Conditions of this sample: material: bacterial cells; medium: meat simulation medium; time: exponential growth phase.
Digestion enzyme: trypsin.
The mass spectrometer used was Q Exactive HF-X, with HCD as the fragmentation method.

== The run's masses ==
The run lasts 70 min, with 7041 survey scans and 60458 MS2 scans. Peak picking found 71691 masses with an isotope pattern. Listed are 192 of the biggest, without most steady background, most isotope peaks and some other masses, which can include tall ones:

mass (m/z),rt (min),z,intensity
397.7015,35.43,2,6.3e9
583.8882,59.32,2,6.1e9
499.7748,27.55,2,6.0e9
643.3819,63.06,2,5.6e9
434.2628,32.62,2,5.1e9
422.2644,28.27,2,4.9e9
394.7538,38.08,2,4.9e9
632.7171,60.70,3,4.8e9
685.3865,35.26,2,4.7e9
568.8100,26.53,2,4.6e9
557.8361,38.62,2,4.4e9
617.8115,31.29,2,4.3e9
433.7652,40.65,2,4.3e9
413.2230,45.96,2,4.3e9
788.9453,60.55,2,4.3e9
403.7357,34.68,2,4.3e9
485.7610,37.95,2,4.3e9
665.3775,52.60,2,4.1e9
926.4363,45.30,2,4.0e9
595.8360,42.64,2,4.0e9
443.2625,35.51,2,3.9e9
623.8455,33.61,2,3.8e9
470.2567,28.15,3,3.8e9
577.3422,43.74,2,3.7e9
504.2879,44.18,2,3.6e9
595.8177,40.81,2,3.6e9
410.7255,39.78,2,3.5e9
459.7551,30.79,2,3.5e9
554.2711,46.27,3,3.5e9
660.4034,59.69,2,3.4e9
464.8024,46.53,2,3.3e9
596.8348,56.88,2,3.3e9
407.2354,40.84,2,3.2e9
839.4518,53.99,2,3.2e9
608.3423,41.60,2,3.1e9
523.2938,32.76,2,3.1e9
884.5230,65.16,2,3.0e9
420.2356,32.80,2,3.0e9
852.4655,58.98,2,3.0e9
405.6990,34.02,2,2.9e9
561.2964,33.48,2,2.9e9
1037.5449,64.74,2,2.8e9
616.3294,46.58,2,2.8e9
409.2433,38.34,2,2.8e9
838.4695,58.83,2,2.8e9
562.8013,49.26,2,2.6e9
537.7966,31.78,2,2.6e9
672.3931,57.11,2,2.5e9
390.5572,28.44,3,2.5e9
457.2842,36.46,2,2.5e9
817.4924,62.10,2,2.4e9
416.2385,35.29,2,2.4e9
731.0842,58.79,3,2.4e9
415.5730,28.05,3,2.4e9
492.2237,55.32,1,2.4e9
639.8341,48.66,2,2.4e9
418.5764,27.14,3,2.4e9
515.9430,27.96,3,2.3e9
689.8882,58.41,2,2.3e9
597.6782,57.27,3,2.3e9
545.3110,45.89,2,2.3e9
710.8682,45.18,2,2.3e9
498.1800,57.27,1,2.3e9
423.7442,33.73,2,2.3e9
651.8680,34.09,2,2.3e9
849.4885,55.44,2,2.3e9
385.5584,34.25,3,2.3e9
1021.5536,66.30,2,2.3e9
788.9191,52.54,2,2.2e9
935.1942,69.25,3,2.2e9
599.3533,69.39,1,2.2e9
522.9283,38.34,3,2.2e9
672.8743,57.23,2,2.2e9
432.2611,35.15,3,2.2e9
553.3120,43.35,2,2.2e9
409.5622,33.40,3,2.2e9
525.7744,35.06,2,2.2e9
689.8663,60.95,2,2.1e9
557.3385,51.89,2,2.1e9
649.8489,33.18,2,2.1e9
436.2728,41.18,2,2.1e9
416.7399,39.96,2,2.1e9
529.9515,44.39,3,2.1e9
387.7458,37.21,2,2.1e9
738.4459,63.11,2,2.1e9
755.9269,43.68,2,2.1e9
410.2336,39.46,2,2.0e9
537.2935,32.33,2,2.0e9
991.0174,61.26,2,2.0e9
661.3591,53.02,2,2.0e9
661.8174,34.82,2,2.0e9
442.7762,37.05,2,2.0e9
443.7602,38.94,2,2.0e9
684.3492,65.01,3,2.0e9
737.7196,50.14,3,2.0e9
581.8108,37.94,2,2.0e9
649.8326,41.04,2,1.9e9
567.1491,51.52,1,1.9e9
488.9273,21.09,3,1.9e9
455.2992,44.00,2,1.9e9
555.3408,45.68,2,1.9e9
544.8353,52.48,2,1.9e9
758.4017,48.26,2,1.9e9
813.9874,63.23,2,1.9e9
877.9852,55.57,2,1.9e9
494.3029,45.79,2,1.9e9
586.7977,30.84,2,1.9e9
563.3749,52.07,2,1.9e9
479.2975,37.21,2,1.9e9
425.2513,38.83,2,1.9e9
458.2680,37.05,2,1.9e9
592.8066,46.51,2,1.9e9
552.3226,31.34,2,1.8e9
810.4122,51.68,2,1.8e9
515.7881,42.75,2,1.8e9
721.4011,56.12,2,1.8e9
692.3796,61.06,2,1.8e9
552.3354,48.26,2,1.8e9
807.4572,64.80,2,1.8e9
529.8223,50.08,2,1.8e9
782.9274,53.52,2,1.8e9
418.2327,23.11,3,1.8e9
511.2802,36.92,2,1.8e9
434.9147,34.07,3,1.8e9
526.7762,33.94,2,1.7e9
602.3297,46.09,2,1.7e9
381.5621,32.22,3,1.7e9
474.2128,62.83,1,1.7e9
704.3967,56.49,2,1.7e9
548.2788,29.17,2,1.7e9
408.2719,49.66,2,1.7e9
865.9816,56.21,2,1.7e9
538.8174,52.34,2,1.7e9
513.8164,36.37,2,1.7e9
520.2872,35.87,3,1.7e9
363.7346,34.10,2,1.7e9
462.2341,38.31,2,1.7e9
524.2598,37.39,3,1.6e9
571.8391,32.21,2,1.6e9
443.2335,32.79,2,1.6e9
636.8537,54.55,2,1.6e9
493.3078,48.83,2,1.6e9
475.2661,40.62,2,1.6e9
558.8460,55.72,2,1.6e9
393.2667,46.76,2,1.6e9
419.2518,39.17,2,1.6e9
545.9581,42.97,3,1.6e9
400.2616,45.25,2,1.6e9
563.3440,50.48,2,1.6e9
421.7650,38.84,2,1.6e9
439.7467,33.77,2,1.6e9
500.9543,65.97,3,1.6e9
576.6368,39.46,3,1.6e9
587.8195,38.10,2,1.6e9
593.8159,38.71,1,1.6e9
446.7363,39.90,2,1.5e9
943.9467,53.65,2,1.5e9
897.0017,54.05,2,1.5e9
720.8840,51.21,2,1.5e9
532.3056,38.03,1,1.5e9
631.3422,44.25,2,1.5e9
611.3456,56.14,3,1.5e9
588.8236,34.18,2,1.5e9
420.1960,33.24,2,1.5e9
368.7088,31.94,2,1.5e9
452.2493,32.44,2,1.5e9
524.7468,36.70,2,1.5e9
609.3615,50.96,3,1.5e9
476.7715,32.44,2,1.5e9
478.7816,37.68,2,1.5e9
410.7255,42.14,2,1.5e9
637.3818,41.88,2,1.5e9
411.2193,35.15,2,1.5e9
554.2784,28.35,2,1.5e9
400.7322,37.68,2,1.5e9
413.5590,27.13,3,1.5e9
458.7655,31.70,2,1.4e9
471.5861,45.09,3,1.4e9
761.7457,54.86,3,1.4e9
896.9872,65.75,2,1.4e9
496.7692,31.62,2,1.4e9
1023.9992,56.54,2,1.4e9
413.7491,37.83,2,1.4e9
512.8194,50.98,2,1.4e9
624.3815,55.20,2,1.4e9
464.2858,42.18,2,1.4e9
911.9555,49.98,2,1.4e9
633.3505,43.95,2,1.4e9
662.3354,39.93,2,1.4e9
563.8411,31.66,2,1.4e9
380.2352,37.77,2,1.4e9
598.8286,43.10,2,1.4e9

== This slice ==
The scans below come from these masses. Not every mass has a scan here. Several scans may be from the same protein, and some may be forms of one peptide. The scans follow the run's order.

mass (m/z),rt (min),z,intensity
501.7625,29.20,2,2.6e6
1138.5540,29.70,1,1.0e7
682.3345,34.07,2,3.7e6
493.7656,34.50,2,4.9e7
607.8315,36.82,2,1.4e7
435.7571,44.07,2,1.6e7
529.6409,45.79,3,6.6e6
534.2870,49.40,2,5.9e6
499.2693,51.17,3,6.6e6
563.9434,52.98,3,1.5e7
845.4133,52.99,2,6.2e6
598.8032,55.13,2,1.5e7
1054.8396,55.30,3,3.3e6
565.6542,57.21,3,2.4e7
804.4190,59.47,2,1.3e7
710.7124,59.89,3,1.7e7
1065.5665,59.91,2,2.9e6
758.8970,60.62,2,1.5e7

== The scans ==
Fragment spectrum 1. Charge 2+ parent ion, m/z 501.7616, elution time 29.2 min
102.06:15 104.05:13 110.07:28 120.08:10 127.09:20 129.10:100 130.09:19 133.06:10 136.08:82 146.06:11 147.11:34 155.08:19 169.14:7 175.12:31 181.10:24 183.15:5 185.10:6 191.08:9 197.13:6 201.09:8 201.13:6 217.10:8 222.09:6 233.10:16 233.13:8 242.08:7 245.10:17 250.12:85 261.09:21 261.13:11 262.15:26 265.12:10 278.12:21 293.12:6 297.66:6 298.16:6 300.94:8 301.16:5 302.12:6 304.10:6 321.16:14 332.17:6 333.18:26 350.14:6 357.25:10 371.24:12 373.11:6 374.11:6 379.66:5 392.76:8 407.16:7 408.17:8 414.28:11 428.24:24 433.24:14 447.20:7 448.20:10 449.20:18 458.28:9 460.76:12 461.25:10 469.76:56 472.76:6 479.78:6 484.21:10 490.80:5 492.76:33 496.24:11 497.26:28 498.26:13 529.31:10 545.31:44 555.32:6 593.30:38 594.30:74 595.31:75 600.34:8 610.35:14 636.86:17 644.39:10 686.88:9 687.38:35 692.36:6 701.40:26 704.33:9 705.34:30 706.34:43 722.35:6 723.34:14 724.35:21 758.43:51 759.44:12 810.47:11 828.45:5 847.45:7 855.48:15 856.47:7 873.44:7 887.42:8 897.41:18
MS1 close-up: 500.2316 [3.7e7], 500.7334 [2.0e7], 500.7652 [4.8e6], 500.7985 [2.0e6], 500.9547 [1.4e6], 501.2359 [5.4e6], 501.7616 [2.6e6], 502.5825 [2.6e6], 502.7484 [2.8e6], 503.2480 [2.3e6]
Peak annotations: 469.76 -> precursor-CH4SO++, 758.43 -> y8, 545.31 -> y5, 492.76 -> precursor-H2O++, 175.12 -> y1, 701.40 -> y7, 428.24 -> y9++, 181.10 -> b2-CH4SO, 245.10 -> b2, 855.48 -> y9, 104.05 -> immonium M, 371.24 -> y3, 644.39 -> y6, 458.28 -> y4, 217.10 -> a2, 302.12 -> b3
Assignment: M(ox)PGGVSSPVR
Confidence: near certain, 99%
Probably co-isolated: NYEPYADK, charge 2, m/z 500.23; its peaks: 147.11 -> y1, 262.15 -> y2, 278.12 -> b2, 333.18 -> y3, 407.16 -> b3, 593.30 -> y5, 722.35 -> y6

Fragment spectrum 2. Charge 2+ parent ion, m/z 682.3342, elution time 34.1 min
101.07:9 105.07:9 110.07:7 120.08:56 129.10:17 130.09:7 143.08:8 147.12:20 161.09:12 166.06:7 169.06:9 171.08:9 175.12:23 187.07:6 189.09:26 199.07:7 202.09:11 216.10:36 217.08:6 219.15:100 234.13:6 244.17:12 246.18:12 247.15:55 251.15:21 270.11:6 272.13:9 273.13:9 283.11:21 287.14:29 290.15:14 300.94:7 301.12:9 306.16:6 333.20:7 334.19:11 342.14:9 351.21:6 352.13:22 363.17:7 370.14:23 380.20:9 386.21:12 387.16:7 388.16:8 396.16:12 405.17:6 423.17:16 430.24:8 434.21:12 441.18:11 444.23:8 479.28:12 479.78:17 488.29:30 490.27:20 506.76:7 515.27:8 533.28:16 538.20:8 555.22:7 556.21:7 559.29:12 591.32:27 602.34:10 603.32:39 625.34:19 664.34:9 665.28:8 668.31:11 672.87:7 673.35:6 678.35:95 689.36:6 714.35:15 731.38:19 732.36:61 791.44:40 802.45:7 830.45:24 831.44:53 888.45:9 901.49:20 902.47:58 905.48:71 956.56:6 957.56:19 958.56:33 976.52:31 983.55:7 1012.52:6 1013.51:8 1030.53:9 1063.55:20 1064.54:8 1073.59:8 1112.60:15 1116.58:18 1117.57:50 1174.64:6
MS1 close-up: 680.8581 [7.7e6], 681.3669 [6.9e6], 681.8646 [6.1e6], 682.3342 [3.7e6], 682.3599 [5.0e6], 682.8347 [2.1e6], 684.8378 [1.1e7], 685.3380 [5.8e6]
Peak annotations: 678.35 -> y6, 905.48 -> y8, 791.44 -> y7, 976.52 -> y9, 591.32 -> y5, 175.12 -> y1, 370.14 -> b4-H2O, 283.11 -> b3-H2O, 1063.55 -> y10, 490.27 -> y4, 290.15 -> y2, 386.21 -> y3-NH3, 668.31 -> b7-H2O, 441.18 -> b5-H2O, 888.45 -> y8-NH3, 169.06 -> b2-H2O, 273.13 -> a3, 301.12 -> b3, 556.21 -> b6-NH3, 555.22 -> b6-H2O, 187.07 -> b2
Assignment: EGNSANLSTSIDR
Confidence: near certain, 99%
Probably co-isolated: VFSQAVENGGQVK, charge 2, m/z 681.86; its peaks: 147.12 -> y1, 246.18 -> y2, 247.15 -> b2, 488.29 -> y5, 533.28 -> b5, 602.34 -> y6, 731.38 -> y7, 830.45 -> y8, 901.49 -> y9, 1116.58 -> y11

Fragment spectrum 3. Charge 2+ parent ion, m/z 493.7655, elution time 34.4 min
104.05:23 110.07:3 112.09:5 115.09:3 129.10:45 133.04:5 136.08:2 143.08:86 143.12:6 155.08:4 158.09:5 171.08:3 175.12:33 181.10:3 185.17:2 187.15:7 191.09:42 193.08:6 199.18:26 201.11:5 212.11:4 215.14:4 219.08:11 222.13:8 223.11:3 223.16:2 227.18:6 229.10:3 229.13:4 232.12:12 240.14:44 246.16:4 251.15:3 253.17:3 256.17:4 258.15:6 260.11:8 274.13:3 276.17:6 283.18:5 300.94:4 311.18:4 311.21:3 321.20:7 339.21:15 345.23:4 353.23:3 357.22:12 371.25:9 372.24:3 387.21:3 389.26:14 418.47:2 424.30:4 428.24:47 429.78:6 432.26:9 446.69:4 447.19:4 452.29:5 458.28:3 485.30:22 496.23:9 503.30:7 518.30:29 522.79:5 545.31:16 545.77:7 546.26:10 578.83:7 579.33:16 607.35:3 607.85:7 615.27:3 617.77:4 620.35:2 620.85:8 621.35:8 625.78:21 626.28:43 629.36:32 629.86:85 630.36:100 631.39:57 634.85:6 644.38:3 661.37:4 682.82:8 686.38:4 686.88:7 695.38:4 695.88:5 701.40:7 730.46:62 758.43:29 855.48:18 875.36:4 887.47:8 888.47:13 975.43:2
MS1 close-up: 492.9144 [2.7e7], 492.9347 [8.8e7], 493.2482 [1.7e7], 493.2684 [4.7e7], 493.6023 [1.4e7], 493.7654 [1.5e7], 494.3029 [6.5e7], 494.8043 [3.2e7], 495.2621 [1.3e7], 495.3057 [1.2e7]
Against scan 1, the neutral mass is about 15.99 Da lighter. Shared peaks include that scan's y3, y4, y5, y6, y7, y8, y9 and y9++. Moved by the same mass: that scan's b2 to 229.10.
Peak annotations: 428.24 -> y9++, 175.12 -> y1, 758.43 -> y8, 104.05 -> immonium M, 855.48 -> y9, 545.31 -> y5, 371.25 -> y3, 701.40 -> y7, 112.09 -> immonium R-NH3, 201.11 -> a2, 158.09 -> y1-NH3, 644.38 -> y6, 229.10 -> b2, 458.28 -> y4
Assignment: MPGGVSSPVR
Confidence: near certain, 99%
Probably co-isolated: SMTLRPEGTASVAR, charge 3, m/z 492.60; its peaks: 219.08 -> b2, 246.16 -> y2, 345.23 -> y3, 432.26 -> y4, 503.30 -> y5, 661.37 -> y7, 686.38 -> b6, 887.47 -> y9

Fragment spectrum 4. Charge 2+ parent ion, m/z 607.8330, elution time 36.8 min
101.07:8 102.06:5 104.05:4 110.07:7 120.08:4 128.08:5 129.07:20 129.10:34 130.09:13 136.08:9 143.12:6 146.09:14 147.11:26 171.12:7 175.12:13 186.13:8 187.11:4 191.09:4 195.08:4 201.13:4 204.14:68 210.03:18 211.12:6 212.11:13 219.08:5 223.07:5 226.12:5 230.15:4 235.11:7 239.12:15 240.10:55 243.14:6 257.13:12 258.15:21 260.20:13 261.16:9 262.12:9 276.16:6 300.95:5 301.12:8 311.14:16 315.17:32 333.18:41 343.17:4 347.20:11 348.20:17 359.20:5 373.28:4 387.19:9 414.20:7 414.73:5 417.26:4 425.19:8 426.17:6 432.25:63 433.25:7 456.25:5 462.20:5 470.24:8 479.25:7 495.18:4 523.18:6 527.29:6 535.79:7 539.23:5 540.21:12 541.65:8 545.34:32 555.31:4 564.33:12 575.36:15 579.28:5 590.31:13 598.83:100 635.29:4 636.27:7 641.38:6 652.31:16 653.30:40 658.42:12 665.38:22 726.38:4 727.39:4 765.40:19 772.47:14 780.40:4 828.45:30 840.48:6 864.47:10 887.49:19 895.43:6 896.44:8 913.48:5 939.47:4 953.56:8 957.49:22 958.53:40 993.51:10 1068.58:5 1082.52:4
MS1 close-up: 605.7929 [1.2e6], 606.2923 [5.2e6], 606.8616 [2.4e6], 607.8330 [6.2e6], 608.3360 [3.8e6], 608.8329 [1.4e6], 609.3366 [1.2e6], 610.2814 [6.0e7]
Peak annotations: 598.83 -> precursor-H2O++, 204.14 -> y2, 432.25 -> y4, 240.10 -> b2-NH3, 333.18 -> y3, 653.30 -> b6-NH3, 958.53 -> y9, 129.10 -> y1-H2O, 545.34 -> y5, 315.17 -> y3-H2O, 147.11 -> y1, 765.40 -> b7-H2O, 887.49 -> y8, 652.31 -> b6-H2O, 311.14 -> b3-NH3, 239.12 -> b2-H2O, 772.47 -> y7, 130.09 -> y1-NH3, 540.21 -> b5-NH3, 658.42 -> y6, 257.13 -> b2, 864.47 -> b8-H2O, 993.51 -> b9-H2O, 186.13 -> y2-H2O, 101.07 -> a1, 301.12 -> internal ADN, 425.19 -> b4-H2O, 426.17 -> b4-NH3, 539.23 -> b5-H2O, 1068.58 -> y10-H2O, 456.25 -> internal DNLI, 102.06 -> immonium E, 343.17 -> internal DNL, 187.11 -> y2-NH3
Assignment: QQADNLIVEGK
Confidence: near certain, 99%
Probably co-isolated: SGLEYTFNKR, charge 2, m/z 607.82; its peaks: 175.12 -> y1, 258.15 -> b3, 387.19 -> b4, 564.33 -> y4, 665.38 -> y5, 828.45 -> y6, 957.49 -> y7

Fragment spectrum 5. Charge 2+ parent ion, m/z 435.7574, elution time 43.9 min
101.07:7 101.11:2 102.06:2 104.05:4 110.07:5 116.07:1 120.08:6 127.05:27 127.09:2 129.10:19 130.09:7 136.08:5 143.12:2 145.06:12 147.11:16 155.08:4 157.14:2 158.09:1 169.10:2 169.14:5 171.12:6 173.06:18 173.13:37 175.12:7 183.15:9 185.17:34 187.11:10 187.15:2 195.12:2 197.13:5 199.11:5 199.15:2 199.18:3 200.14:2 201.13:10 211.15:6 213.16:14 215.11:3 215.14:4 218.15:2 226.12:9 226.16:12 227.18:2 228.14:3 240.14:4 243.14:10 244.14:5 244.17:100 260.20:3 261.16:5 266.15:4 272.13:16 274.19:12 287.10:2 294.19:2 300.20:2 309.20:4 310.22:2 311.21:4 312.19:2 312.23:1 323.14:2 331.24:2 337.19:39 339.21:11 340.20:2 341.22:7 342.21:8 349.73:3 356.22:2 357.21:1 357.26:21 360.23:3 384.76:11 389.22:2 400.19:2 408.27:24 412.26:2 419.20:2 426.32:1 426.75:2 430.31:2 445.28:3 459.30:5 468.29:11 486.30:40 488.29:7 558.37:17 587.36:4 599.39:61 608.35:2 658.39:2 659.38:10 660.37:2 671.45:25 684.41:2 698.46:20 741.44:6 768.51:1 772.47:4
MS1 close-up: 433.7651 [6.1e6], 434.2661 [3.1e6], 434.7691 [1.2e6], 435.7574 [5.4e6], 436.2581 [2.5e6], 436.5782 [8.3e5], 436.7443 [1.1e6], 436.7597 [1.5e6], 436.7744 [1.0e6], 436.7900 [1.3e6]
Peak annotations: 244.17 -> y2, 599.39 -> y5, 486.30 -> y4, 357.26 -> y3, 698.46 -> y6, 129.10 -> y1-H2O, 173.06 -> b2, 272.13 -> b3, 147.11 -> y1, 226.16 -> y2-H2O, 145.06 -> a2, 468.29 -> y4-H2O, 342.21 -> internal VIE, 130.09 -> y1-NH3, 244.14 -> a3, 349.73 -> y6++, 300.20 -> y5++, 426.75 -> precursor-H2O++, 356.22 -> internal IEL, 102.06 -> immonium E, 101.11 -> immonium K
Assignment: GDVIELPK
Confidence: near certain, 99%
Probably co-isolated: TVIINIAK, charge 2, m/z 436.29; its peaks: 201.13 -> b2, 218.15 -> y2, 331.24 -> y3, 445.28 -> y4, 558.37 -> y5, 671.45 -> y6

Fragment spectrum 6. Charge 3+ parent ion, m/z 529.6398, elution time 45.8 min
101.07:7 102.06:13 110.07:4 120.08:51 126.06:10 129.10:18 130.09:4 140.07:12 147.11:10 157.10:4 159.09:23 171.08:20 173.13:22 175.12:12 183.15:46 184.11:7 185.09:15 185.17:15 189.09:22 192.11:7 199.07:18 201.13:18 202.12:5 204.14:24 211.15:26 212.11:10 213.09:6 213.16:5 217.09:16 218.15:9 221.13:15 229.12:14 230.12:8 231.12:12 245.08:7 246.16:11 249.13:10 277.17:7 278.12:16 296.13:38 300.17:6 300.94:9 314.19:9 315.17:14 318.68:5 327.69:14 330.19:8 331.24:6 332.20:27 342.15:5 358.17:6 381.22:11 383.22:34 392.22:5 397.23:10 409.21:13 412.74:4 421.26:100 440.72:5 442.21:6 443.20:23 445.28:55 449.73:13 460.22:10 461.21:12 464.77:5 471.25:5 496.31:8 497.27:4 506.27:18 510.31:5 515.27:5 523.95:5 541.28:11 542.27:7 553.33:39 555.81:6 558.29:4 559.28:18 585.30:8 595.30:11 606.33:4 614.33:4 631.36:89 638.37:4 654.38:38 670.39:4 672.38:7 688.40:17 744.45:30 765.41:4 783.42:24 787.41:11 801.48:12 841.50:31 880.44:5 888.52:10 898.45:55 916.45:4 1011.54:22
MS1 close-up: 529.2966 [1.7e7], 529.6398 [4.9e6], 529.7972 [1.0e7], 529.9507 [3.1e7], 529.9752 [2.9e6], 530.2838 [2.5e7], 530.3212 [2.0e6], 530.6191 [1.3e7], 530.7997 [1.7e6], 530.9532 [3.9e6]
Peak annotations: 211.15 -> b2-NH3, 129.10 -> y1-H2O, 201.13 -> y2-NH3, 688.40 -> y6, 102.06 -> immonium E, 801.48 -> y7, 888.52 -> y8, 147.11 -> y1, 218.15 -> y2, 585.30 -> b5, 101.07 -> immonium Q, 331.24 -> y3, 670.39 -> y6-H2O, 130.09 -> y1-NH3
Assignment: VKDQNLSIEEVIAK at M+1
Confidence: very likely, 90%

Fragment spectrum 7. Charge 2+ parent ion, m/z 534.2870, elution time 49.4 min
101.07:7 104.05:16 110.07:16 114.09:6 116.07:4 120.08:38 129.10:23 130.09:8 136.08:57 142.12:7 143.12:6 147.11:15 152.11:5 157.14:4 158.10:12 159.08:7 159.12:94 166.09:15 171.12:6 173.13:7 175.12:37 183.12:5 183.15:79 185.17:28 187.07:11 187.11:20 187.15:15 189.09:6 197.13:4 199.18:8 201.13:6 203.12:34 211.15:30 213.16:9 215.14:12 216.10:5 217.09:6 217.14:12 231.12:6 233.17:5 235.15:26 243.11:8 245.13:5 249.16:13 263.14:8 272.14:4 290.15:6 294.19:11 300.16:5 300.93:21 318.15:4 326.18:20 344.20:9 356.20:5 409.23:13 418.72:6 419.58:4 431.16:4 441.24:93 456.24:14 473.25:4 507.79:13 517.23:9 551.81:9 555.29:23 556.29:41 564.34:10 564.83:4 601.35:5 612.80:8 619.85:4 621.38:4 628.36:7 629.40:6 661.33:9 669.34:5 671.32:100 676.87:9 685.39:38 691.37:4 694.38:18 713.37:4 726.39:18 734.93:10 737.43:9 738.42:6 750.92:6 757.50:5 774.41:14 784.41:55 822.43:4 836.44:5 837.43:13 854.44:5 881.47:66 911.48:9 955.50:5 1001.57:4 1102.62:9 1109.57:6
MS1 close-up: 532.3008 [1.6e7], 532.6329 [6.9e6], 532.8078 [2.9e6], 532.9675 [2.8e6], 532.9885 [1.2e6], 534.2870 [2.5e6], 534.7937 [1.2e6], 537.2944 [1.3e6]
Peak annotations: 671.32 -> y5, 159.12 -> a2, 441.24 -> y7++, 881.47 -> y7, 136.08 -> immonium Y, 784.41 -> y6, 556.29 -> y4, 120.08 -> immonium F, 175.12 -> y1, 187.11 -> b2, 326.18 -> internal PLD, 409.23 -> y3, 473.25 -> internal PLDF
Assignment: SVPLDFAYR
Confidence: near certain, 99%

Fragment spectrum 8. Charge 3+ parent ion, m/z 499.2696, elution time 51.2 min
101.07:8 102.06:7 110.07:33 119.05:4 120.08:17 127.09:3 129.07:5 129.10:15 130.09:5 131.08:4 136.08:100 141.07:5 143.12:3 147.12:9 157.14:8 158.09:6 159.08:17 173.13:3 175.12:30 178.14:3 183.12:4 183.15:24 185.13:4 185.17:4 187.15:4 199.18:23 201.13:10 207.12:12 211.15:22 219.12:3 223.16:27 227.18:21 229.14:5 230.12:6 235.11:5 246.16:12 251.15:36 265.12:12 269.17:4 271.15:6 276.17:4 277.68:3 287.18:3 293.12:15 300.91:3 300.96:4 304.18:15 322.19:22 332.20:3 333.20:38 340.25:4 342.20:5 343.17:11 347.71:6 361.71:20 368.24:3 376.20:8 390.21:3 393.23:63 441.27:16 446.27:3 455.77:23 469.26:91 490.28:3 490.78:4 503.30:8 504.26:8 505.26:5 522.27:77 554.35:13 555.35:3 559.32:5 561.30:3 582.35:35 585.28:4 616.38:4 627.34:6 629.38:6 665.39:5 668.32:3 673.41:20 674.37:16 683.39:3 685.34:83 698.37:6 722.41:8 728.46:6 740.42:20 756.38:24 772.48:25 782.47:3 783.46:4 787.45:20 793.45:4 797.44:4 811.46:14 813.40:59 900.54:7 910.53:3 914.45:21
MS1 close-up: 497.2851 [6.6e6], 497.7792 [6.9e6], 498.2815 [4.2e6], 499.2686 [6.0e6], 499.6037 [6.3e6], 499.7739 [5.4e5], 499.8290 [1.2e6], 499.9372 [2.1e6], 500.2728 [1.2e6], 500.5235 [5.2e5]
Peak annotations: 136.08 -> immonium Y, 469.26 -> b4, 685.34 -> y5, 522.27 -> y4, 393.23 -> y3, 813.40 -> y7, 333.20 -> b6-H2O++, 251.15 -> b2, 582.35 -> b5, 110.07 -> immonium H, 175.12 -> y1, 223.16 -> a2, 756.38 -> y6, 322.19 -> b3, 914.45 -> y8, 361.71 -> b7-H2O++, 740.42 -> b7, 159.08 -> internal TG, 120.08 -> immonium F, 441.27 -> a4, 304.18 -> b3-H2O, 293.12 -> internal YE, 811.46 -> b8, 554.35 -> a5, 207.12 -> internal AY-CO, 246.16 -> y2, 265.12 -> internal YE-CO, 343.17 -> y5++, 504.26 -> y4-H2O, 101.07 -> internal GA-CO, 376.20 -> y3-NH3, 157.14 -> internal IA-CO, 722.41 -> b7-H2O, 102.06 -> immonium E, 230.12 -> internal TGA, 158.09 -> y1-NH3, 129.07 -> internal GA, 229.14 -> y2-NH3, 665.39 -> b6-H2O, 141.07 -> internal TG-H2O, 235.11 -> internal AY, 342.20 -> b6++, 783.46 -> a8, 185.13 -> internal IA, 793.45 -> b8-H2O, 131.08 -> internal TG-CO, 332.20 -> internal IAF, 219.12 -> internal AF, 683.39 -> b6
Assignment: HIAFITGAYEFAR
Confidence: near certain, 99%

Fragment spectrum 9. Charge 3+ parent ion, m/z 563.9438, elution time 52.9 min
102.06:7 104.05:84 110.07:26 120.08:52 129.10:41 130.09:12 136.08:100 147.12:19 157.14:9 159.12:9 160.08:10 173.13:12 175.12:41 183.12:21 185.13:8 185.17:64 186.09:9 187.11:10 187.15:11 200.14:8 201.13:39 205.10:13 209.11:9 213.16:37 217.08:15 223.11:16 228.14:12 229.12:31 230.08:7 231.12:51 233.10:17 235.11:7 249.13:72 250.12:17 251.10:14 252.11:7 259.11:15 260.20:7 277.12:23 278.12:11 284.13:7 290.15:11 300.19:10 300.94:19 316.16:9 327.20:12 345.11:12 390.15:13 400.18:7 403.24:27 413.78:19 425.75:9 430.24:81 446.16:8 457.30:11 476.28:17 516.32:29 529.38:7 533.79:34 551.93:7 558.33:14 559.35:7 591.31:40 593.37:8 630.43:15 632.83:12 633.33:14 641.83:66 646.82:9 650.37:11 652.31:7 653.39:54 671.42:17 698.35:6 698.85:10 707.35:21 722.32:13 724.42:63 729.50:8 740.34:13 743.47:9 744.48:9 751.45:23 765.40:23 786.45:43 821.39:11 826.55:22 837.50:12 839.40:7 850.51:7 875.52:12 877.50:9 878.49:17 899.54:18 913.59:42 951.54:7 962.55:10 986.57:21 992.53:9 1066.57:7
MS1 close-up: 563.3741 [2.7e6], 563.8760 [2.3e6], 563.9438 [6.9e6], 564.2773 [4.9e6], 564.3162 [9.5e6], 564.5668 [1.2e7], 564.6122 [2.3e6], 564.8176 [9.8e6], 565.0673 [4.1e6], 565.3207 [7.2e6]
Peak annotations: 104.05 -> immonium M, 249.13 -> a2, 641.83 -> y11++, 724.42 -> y6, 653.39 -> y5, 120.08 -> immonium F, 175.12 -> y1, 591.31 -> y10++, 533.79 -> y9++, 516.32 -> y4, 403.24 -> y3, 110.07 -> immonium H, 277.12 -> b2, 707.35 -> y12++, 476.28 -> y8++, 259.11 -> b2-H2O, 633.33 -> y11-NH3++, 390.15 -> b3-H2O, 327.20 -> y5++, 345.11 -> internal DDN, 632.83 -> y11-H2O++, 837.50 -> y7, 290.15 -> y2, 698.85 -> y12-H2O++ isotope, 446.16 -> internal TDDN, 1066.57 -> y9, 102.06 -> a1, 951.54 -> y8, 698.35 -> y12-H2O++
Assignment: EFMTDDNLAHIIDR
Confidence: near certain, 99%
Probably co-isolated: IVSPVTGVLIK, charge 2, m/z 563.37; its peaks: 147.12 -> y1, 213.16 -> b2, 260.20 -> y2, 300.19 -> b3, 529.38 -> y5, 630.43 -> y6, 729.50 -> y7, 826.55 -> y8, 913.59 -> y9

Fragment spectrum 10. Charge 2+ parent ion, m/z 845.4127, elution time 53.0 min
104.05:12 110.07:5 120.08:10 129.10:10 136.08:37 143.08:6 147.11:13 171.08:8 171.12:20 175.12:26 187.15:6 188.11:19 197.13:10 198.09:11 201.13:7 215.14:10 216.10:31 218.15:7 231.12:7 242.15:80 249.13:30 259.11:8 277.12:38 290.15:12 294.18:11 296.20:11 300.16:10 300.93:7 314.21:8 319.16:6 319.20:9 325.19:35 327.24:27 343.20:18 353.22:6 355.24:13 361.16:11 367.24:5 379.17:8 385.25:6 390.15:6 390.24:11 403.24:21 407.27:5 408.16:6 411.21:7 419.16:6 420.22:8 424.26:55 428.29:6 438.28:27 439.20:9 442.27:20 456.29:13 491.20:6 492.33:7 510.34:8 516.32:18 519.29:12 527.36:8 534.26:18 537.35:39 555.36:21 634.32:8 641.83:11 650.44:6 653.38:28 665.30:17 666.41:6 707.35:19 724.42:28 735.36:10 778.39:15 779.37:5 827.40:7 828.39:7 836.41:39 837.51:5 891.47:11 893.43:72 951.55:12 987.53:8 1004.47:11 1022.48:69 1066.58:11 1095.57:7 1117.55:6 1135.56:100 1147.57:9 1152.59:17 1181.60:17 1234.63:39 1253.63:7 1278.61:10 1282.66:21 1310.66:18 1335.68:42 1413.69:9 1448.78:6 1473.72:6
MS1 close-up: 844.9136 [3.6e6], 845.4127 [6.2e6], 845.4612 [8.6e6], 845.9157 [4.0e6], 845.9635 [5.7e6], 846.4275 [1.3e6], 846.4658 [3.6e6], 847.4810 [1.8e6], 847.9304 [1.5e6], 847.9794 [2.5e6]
The same neutral mass as scan 9, in a different charge state and at about the same time. The peaks in common include scan 9's y4, y5, y6, y7, y8, y9, y11++ and y12++.
Peak annotations: 836.41 -> precursor-H2O++, 277.12 -> b2, 249.13 -> a2, 653.38 -> y5, 724.42 -> y6, 175.12 -> y1, 403.24 -> y3, 1282.66 -> y11, 707.35 -> y12++, 516.32 -> y4, 1181.60 -> y10, 951.55 -> y8, 104.05 -> immonium M, 290.15 -> y2, 641.83 -> y11++, 1066.58 -> y9, 120.08 -> immonium F, 1413.69 -> y12, 259.11 -> b2-H2O, 408.16 -> b3, 390.15 -> b3-H2O, 837.51 -> y7, 110.07 -> immonium H
Assignment: EFMTDDNLAHIIDR
Confidence: near certain, 99%

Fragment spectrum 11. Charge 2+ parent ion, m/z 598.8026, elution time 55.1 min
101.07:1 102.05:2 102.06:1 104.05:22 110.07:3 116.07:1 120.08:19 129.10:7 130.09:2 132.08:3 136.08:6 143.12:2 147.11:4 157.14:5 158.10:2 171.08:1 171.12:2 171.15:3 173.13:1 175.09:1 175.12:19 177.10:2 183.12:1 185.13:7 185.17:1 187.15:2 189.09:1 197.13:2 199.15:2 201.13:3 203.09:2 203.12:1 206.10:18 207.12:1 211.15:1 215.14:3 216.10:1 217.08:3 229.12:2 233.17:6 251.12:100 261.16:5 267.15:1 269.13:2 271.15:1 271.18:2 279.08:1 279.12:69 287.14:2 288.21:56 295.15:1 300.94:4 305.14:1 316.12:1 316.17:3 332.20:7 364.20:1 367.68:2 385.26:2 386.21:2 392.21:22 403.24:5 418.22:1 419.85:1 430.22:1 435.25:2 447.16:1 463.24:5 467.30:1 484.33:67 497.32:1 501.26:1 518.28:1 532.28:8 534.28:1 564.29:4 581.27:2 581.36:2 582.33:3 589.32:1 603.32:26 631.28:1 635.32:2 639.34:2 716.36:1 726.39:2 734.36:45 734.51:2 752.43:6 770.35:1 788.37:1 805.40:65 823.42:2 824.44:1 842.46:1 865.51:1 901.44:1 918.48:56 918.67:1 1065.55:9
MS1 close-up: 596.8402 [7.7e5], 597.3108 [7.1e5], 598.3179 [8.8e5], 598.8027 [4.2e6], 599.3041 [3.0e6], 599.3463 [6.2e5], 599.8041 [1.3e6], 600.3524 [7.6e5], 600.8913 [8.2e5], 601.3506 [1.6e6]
Peak annotations: 251.12 -> a2, 279.12 -> b2, 805.40 -> y7, 918.48 -> y8, 288.21 -> y2, 734.36 -> y6, 603.32 -> y5, 392.21 -> b3, 104.05 -> immonium M, 120.08 -> immonium F, 175.12 -> y1, 1065.55 -> y9, 532.28 -> y4, 332.20 -> internal FLA, 185.13 -> internal LA, 233.17 -> internal FL-CO, 403.24 -> y3, 157.14 -> internal LA-CO, 261.16 -> internal FL, 463.24 -> b4, 201.13 -> internal DI-CO, 316.17 -> internal LAM, 203.09 -> internal AM, 158.10 -> y1-NH3, 229.12 -> internal DI, 367.68 -> y6++, 435.25 -> a4, 271.18 -> y2-NH3, 386.21 -> y3-NH3, 102.06 -> immonium E, 175.09 -> internal AM-CO, 447.16 -> internal MAED, 788.37 -> y7-NH3, 316.12 -> internal AED
Assignment: MFLAMAEDIR
Confidence: near certain, 99%

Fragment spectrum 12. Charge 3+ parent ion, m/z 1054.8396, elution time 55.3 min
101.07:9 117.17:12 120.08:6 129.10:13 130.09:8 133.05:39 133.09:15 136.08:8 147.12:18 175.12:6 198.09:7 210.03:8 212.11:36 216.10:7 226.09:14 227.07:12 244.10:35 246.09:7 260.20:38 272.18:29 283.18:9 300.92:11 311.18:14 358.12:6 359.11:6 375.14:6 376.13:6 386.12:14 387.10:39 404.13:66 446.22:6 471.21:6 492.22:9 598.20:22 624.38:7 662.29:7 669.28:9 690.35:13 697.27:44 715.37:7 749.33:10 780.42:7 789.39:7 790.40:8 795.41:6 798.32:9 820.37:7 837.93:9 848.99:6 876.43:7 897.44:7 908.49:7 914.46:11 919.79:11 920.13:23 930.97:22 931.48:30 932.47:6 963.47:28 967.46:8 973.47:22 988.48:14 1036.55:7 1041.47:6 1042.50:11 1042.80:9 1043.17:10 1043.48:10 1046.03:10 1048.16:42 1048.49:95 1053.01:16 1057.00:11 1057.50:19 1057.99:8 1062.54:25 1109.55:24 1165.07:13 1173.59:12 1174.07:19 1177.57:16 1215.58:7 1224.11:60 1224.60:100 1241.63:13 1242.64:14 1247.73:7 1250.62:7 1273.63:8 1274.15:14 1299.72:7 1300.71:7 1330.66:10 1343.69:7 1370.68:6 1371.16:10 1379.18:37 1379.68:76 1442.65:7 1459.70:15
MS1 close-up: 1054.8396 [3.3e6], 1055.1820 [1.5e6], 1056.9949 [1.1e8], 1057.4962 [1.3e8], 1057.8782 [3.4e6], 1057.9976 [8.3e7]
Peak annotations: 1224.60 -> y21++ isotope, 1048.49 -> precursor-NH3+++, 1379.68 -> y24++ isotope, 404.13 -> b3, 1224.11 -> y21++, 697.27 -> b6-NH3, 1048.16 -> precursor-H2O+++, 133.05 -> immonium C(cam), 387.10 -> b3-NH3, 260.20 -> y2, 1379.18 -> y24++, 212.11 -> internal PN, 244.10 -> b2, 931.48 -> y16++ isotope, 963.47 -> y8, 1062.54 -> y9, 1109.55 -> y19++, 930.97 -> y16++, 598.20 -> b5-NH3, 147.12 -> y1, 1053.01 -> y18++, 1177.57 -> y10, 226.09 -> b2-H2O, 386.12 -> b3-H2O, 311.18 -> internal PNV, 988.48 -> y17++, 1165.07 -> y20-NH3++, 129.10 -> y1-H2O, 690.35 -> y6, 227.07 -> b2-NH3, 1173.59 -> y20++, 1330.66 -> y23++, 101.07 -> a1, 837.93 -> y14++, 798.32 -> b7-NH3, 130.09 -> y1-NH3, 1273.63 -> y22++, 876.43 -> y7, 216.10 -> a2, 1215.58 -> y21-NH3++, 780.42 -> y13++, 1442.65 -> b25-NH3++, 1041.47 -> b18-NH3++, 1370.68 -> y24-NH3++, 376.13 -> a3, 471.21 -> internal C(cam)PNV
Assignment: QDC(cam)PNVTQLEDGEDRLIDVSWSNNDLK at M+2
Confidence: very likely, 95%

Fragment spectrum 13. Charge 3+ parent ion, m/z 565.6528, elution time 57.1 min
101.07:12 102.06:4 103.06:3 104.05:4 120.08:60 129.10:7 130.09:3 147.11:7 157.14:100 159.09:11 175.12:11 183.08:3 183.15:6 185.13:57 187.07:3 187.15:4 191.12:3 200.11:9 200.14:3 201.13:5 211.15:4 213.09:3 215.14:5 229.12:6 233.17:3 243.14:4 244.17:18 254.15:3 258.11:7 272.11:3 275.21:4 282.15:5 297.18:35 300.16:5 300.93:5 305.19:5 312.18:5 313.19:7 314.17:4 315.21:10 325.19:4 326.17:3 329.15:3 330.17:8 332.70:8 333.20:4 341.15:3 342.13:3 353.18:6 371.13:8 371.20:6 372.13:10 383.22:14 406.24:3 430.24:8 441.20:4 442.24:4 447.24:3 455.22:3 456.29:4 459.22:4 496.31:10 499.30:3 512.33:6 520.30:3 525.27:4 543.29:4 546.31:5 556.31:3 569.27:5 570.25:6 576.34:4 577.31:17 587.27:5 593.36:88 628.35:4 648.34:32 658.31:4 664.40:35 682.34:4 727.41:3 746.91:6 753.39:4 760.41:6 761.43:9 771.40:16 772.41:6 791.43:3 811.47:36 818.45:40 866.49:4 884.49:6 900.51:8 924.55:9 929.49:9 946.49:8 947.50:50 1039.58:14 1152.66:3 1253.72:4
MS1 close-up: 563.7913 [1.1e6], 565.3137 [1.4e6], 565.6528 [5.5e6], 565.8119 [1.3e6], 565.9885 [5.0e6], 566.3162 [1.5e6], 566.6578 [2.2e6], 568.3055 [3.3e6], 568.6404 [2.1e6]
Peak annotations: 157.14 -> a2, 593.36 -> y5, 120.08 -> immonium F, 185.13 -> b2, 811.47 -> y7, 297.18 -> y5++, 664.40 -> y6, 771.40 -> b7, 383.22 -> y3, 1039.58 -> y9, 101.07 -> immonium Q, 175.12 -> y1, 496.31 -> y4, 924.55 -> y8, 200.11 -> internal AQ, 330.17 -> internal TLD, 332.70 -> y6++, 313.19 -> b3, 258.11 -> internal QE, 746.91 -> y13-H2O++, 884.49 -> b8, 229.12 -> internal LD, 183.15 -> internal PL-CO, 312.18 -> y2, 201.13 -> internal LD-CO, 215.14 -> internal TL, 753.39 -> b7-H2O, 187.15 -> internal TL-CO, 442.24 -> b4, 1253.72 -> y11, 459.22 -> internal ETLD, 525.27 -> b5-H2O, 211.15 -> internal PL, 543.29 -> b5, 576.34 -> y5-NH3, 102.06 -> immonium E, 791.43 -> y14++, 1152.66 -> y10, 329.15 -> internal AQE, 520.30 -> y9++, 406.24 -> y7++
Assignment: IAQETLDIFAPLAHR
Confidence: near certain, 99%

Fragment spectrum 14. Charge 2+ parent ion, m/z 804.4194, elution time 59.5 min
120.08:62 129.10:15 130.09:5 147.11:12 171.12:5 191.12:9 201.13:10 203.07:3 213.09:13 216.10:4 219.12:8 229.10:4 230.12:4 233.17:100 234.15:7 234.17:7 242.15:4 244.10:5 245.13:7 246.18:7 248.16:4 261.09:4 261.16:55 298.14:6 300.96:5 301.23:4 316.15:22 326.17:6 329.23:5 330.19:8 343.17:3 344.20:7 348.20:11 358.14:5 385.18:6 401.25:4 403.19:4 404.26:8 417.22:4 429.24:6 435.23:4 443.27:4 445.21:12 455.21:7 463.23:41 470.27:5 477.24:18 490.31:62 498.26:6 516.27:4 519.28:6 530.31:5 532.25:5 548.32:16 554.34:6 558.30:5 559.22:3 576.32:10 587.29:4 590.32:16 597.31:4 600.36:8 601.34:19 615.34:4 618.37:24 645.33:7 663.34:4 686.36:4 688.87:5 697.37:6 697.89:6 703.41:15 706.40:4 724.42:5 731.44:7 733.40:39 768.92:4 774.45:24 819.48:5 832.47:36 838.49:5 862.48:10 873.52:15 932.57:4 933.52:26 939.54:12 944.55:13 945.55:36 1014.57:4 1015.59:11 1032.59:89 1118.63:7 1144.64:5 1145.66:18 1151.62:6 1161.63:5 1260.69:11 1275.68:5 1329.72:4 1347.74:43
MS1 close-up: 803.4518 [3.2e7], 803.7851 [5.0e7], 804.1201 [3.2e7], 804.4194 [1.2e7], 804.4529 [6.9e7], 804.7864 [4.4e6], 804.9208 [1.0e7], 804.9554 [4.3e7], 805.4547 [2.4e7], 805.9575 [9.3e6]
Peak annotations: 1032.59 -> y10, 120.08 -> immonium F, 933.52 -> y9, 129.10 -> y1-H2O, 147.11 -> y1, 862.48 -> y8, 191.12 -> a2, 404.26 -> y4, 219.12 -> b2, 731.44 -> y7, 519.28 -> y5, 130.09 -> y1-NH3, 1275.68 -> y12, 1161.63 -> y11, 358.14 -> internal NNE, 248.16 -> y2, 686.36 -> y13-H2O++, 1014.57 -> y10-H2O, 559.22 -> b5-NH3, 343.17 -> internal NEV
Assignment: AFNNEVAMLVDGVTK
Confidence: near certain, 99%
Probably co-isolated: FLSDISLVDQPFVK, charge 2, m/z 804.45; its peaks: 246.18 -> y2, 261.16 -> b2, 348.20 -> b3, 463.23 -> b4, 490.31 -> y4, 618.37 -> y5, 663.34 -> b6, 733.40 -> y6, 832.47 -> y7, 945.55 -> y8, 1260.69 -> y11, 1347.74 -> y12

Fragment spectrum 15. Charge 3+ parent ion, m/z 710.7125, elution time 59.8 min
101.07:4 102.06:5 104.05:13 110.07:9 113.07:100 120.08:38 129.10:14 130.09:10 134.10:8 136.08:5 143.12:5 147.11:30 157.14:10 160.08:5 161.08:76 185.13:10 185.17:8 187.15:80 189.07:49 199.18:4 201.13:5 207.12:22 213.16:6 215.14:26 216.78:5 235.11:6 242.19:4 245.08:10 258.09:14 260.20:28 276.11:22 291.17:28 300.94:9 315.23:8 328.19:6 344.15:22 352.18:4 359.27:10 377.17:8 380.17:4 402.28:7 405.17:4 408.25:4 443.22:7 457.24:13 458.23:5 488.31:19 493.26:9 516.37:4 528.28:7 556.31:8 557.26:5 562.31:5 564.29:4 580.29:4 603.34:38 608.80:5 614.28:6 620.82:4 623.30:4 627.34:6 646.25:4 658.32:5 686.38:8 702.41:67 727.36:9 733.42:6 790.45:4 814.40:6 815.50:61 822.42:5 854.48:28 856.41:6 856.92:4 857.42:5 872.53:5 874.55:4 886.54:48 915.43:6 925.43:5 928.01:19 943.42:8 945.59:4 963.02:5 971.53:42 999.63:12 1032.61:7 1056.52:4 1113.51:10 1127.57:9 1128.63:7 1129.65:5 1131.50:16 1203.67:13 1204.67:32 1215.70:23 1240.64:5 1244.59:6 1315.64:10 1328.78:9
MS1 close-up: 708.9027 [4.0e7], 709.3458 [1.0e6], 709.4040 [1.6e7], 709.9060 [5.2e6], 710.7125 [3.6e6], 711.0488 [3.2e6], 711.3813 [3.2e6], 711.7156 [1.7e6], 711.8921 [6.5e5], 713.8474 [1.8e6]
Peak annotations: 161.08 -> a2, 702.41 -> y6, 815.50 -> y7, 189.07 -> b2, 886.54 -> y8, 971.53 -> y18++, 603.34 -> y5, 120.08 -> immonium F, 147.11 -> y1, 260.20 -> y2, 854.48 -> y16++, 1215.70 -> y11, 276.11 -> b3, 344.15 -> internal VDE, 207.12 -> internal SF-CO, 488.31 -> y4, 928.01 -> y17++, 1131.50 -> b11, 129.10 -> y1-H2O, 258.09 -> b3-H2O, 104.05 -> immonium M, 457.24 -> internal LVDE, 999.63 -> y9, 157.14 -> internal LA-CO, 130.09 -> y1-NH3, 185.13 -> internal LA, 1315.64 -> b13, 359.27 -> y3, 245.08 -> internal DE, 1328.78 -> y12, 110.07 -> immonium H, 185.17 -> internal LV-CO, 443.22 -> internal VDEV, 235.11 -> internal SF, 915.43 -> b9, 1244.59 -> b12, 614.28 -> b12-NH3++, 733.42 -> y13++, 213.16 -> internal LV, 328.19 -> internal LVD, 963.02 -> y18-NH3++, 201.13 -> internal LS, 557.26 -> b11-H2O++, 658.32 -> b13++, 102.06 -> immonium E, 790.45 -> y14++, 242.19 -> y2-H2O, 405.17 -> b4-H2O, 380.17 -> internal GANH, 408.25 -> y7++
Assignment: GMSFGANHLSELALVDEVIK
Confidence: near certain, 99%

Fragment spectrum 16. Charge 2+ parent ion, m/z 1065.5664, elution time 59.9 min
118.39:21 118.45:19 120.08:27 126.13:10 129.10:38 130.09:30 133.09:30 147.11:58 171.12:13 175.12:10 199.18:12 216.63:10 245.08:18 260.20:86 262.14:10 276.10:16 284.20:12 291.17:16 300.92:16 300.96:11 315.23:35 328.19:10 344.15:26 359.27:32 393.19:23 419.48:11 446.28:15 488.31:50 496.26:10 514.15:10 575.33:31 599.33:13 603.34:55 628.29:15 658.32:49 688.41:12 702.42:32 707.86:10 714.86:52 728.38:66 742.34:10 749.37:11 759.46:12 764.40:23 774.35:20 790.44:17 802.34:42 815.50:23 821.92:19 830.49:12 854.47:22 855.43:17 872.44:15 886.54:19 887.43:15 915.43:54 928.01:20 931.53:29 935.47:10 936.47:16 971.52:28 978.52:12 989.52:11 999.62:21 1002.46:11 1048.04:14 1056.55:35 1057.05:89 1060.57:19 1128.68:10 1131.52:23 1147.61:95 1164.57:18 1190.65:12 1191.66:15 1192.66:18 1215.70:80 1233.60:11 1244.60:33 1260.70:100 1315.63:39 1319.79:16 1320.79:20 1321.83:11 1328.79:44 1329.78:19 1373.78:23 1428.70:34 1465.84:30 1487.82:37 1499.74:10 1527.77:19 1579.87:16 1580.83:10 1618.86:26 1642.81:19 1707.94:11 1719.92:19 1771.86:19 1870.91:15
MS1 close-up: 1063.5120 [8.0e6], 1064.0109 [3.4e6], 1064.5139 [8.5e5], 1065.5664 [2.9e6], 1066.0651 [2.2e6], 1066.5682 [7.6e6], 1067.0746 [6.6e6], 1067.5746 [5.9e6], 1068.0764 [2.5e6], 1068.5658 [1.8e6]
Same neutral mass as scan 15, at another charge and at about the same time. The peaks in common include scan 15's y8, y9, y11, y12, y14++, y16++, y17++ and y18++.
Peak annotations: 1057.05 -> precursor-NH3++, 260.20 -> y2, 1215.70 -> y11, 147.11 -> y1, 603.34 -> y5, 915.43 -> b9, 714.86 -> b14++, 488.31 -> y4, 658.32 -> b13++, 1328.79 -> y12, 802.34 -> b8, 1315.63 -> b13, 129.10 -> y1-H2O, 1056.55 -> precursor-H2O++, 1428.70 -> b14, 1244.60 -> b12, 702.42 -> y6, 359.27 -> y3, 130.09 -> y1-NH3, 1465.84 -> y13, 971.52 -> y18++, 120.08 -> immonium F, 344.15 -> internal VDE, 764.40 -> b15++, 815.50 -> y7, 1131.52 -> b11, 854.47 -> y16++, 999.62 -> y9, 928.01 -> y17++, 886.54 -> y8, 1527.77 -> b15, 1642.81 -> b16, 1771.86 -> b17, 821.92 -> b16++, 245.08 -> internal DE, 790.44 -> y14++, 1579.87 -> y14, 276.10 -> b3, 1870.91 -> b18, 887.43 -> a9, 284.20 -> internal ALV, 1002.46 -> b10, 1707.94 -> y16, 328.19 -> internal LVD, 1128.68 -> y10
Assignment: GMSFGANHLSELALVDEVIK
Confidence: near certain, 99%

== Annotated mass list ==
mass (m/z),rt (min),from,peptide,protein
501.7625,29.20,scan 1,M(ox)PGGVSSPVR,hemL
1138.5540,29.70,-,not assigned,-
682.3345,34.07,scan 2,EGNSANLSTSIDR,rsh
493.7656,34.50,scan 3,MPGGVSSPVR,hemL
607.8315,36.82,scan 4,QQADNLIVEGK,rsh
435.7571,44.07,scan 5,GDVIELPK,rsh
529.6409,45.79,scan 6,VKDQNLSIEEVIAK at M+1,rsh
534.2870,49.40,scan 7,SVPLDFAYR,rsh
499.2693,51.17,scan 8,HIAFITGAYEFAR,rsh
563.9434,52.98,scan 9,EFMTDDNLAHIIDR,rsh
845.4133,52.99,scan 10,EFMTDDNLAHIIDR,rsh
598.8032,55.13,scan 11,MFLAMAEDIR,rsh
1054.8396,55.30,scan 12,QDC(cam)PNVTQLEDGEDRLIDVSWSNNDLK at M+2,rsh
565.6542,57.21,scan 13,IAQETLDIFAPLAHR,rsh
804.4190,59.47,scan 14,AFNNEVAMLVDGVTK,rsh
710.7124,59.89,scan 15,GMSFGANHLSELALVDEVIK,hemL
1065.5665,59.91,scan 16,GMSFGANHLSELALVDEVIK,hemL
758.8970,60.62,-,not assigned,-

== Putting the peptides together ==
- Scans 1, 3, 15 and 16: 2 peptides of Glutamate-1-semialdehyde 2,1-aminomutase (hemL, A0A1D2KDS5). These scans cover residues 20-29 and 87-106 of its 437 residues.
- Scans 2, 4, 5, 6, 7, 8, 9, 10, 11, 12, 13 and 14: 11 peptides of GTP pyrophosphokinase (rsh, A0A1D2KV69). These scans cover residues 2-15, 24-36, 93-107, 127-136, 163-177, 348-360, 401-408, 410-418, 510-523, 562-572 and 634-660 of its 742 residues.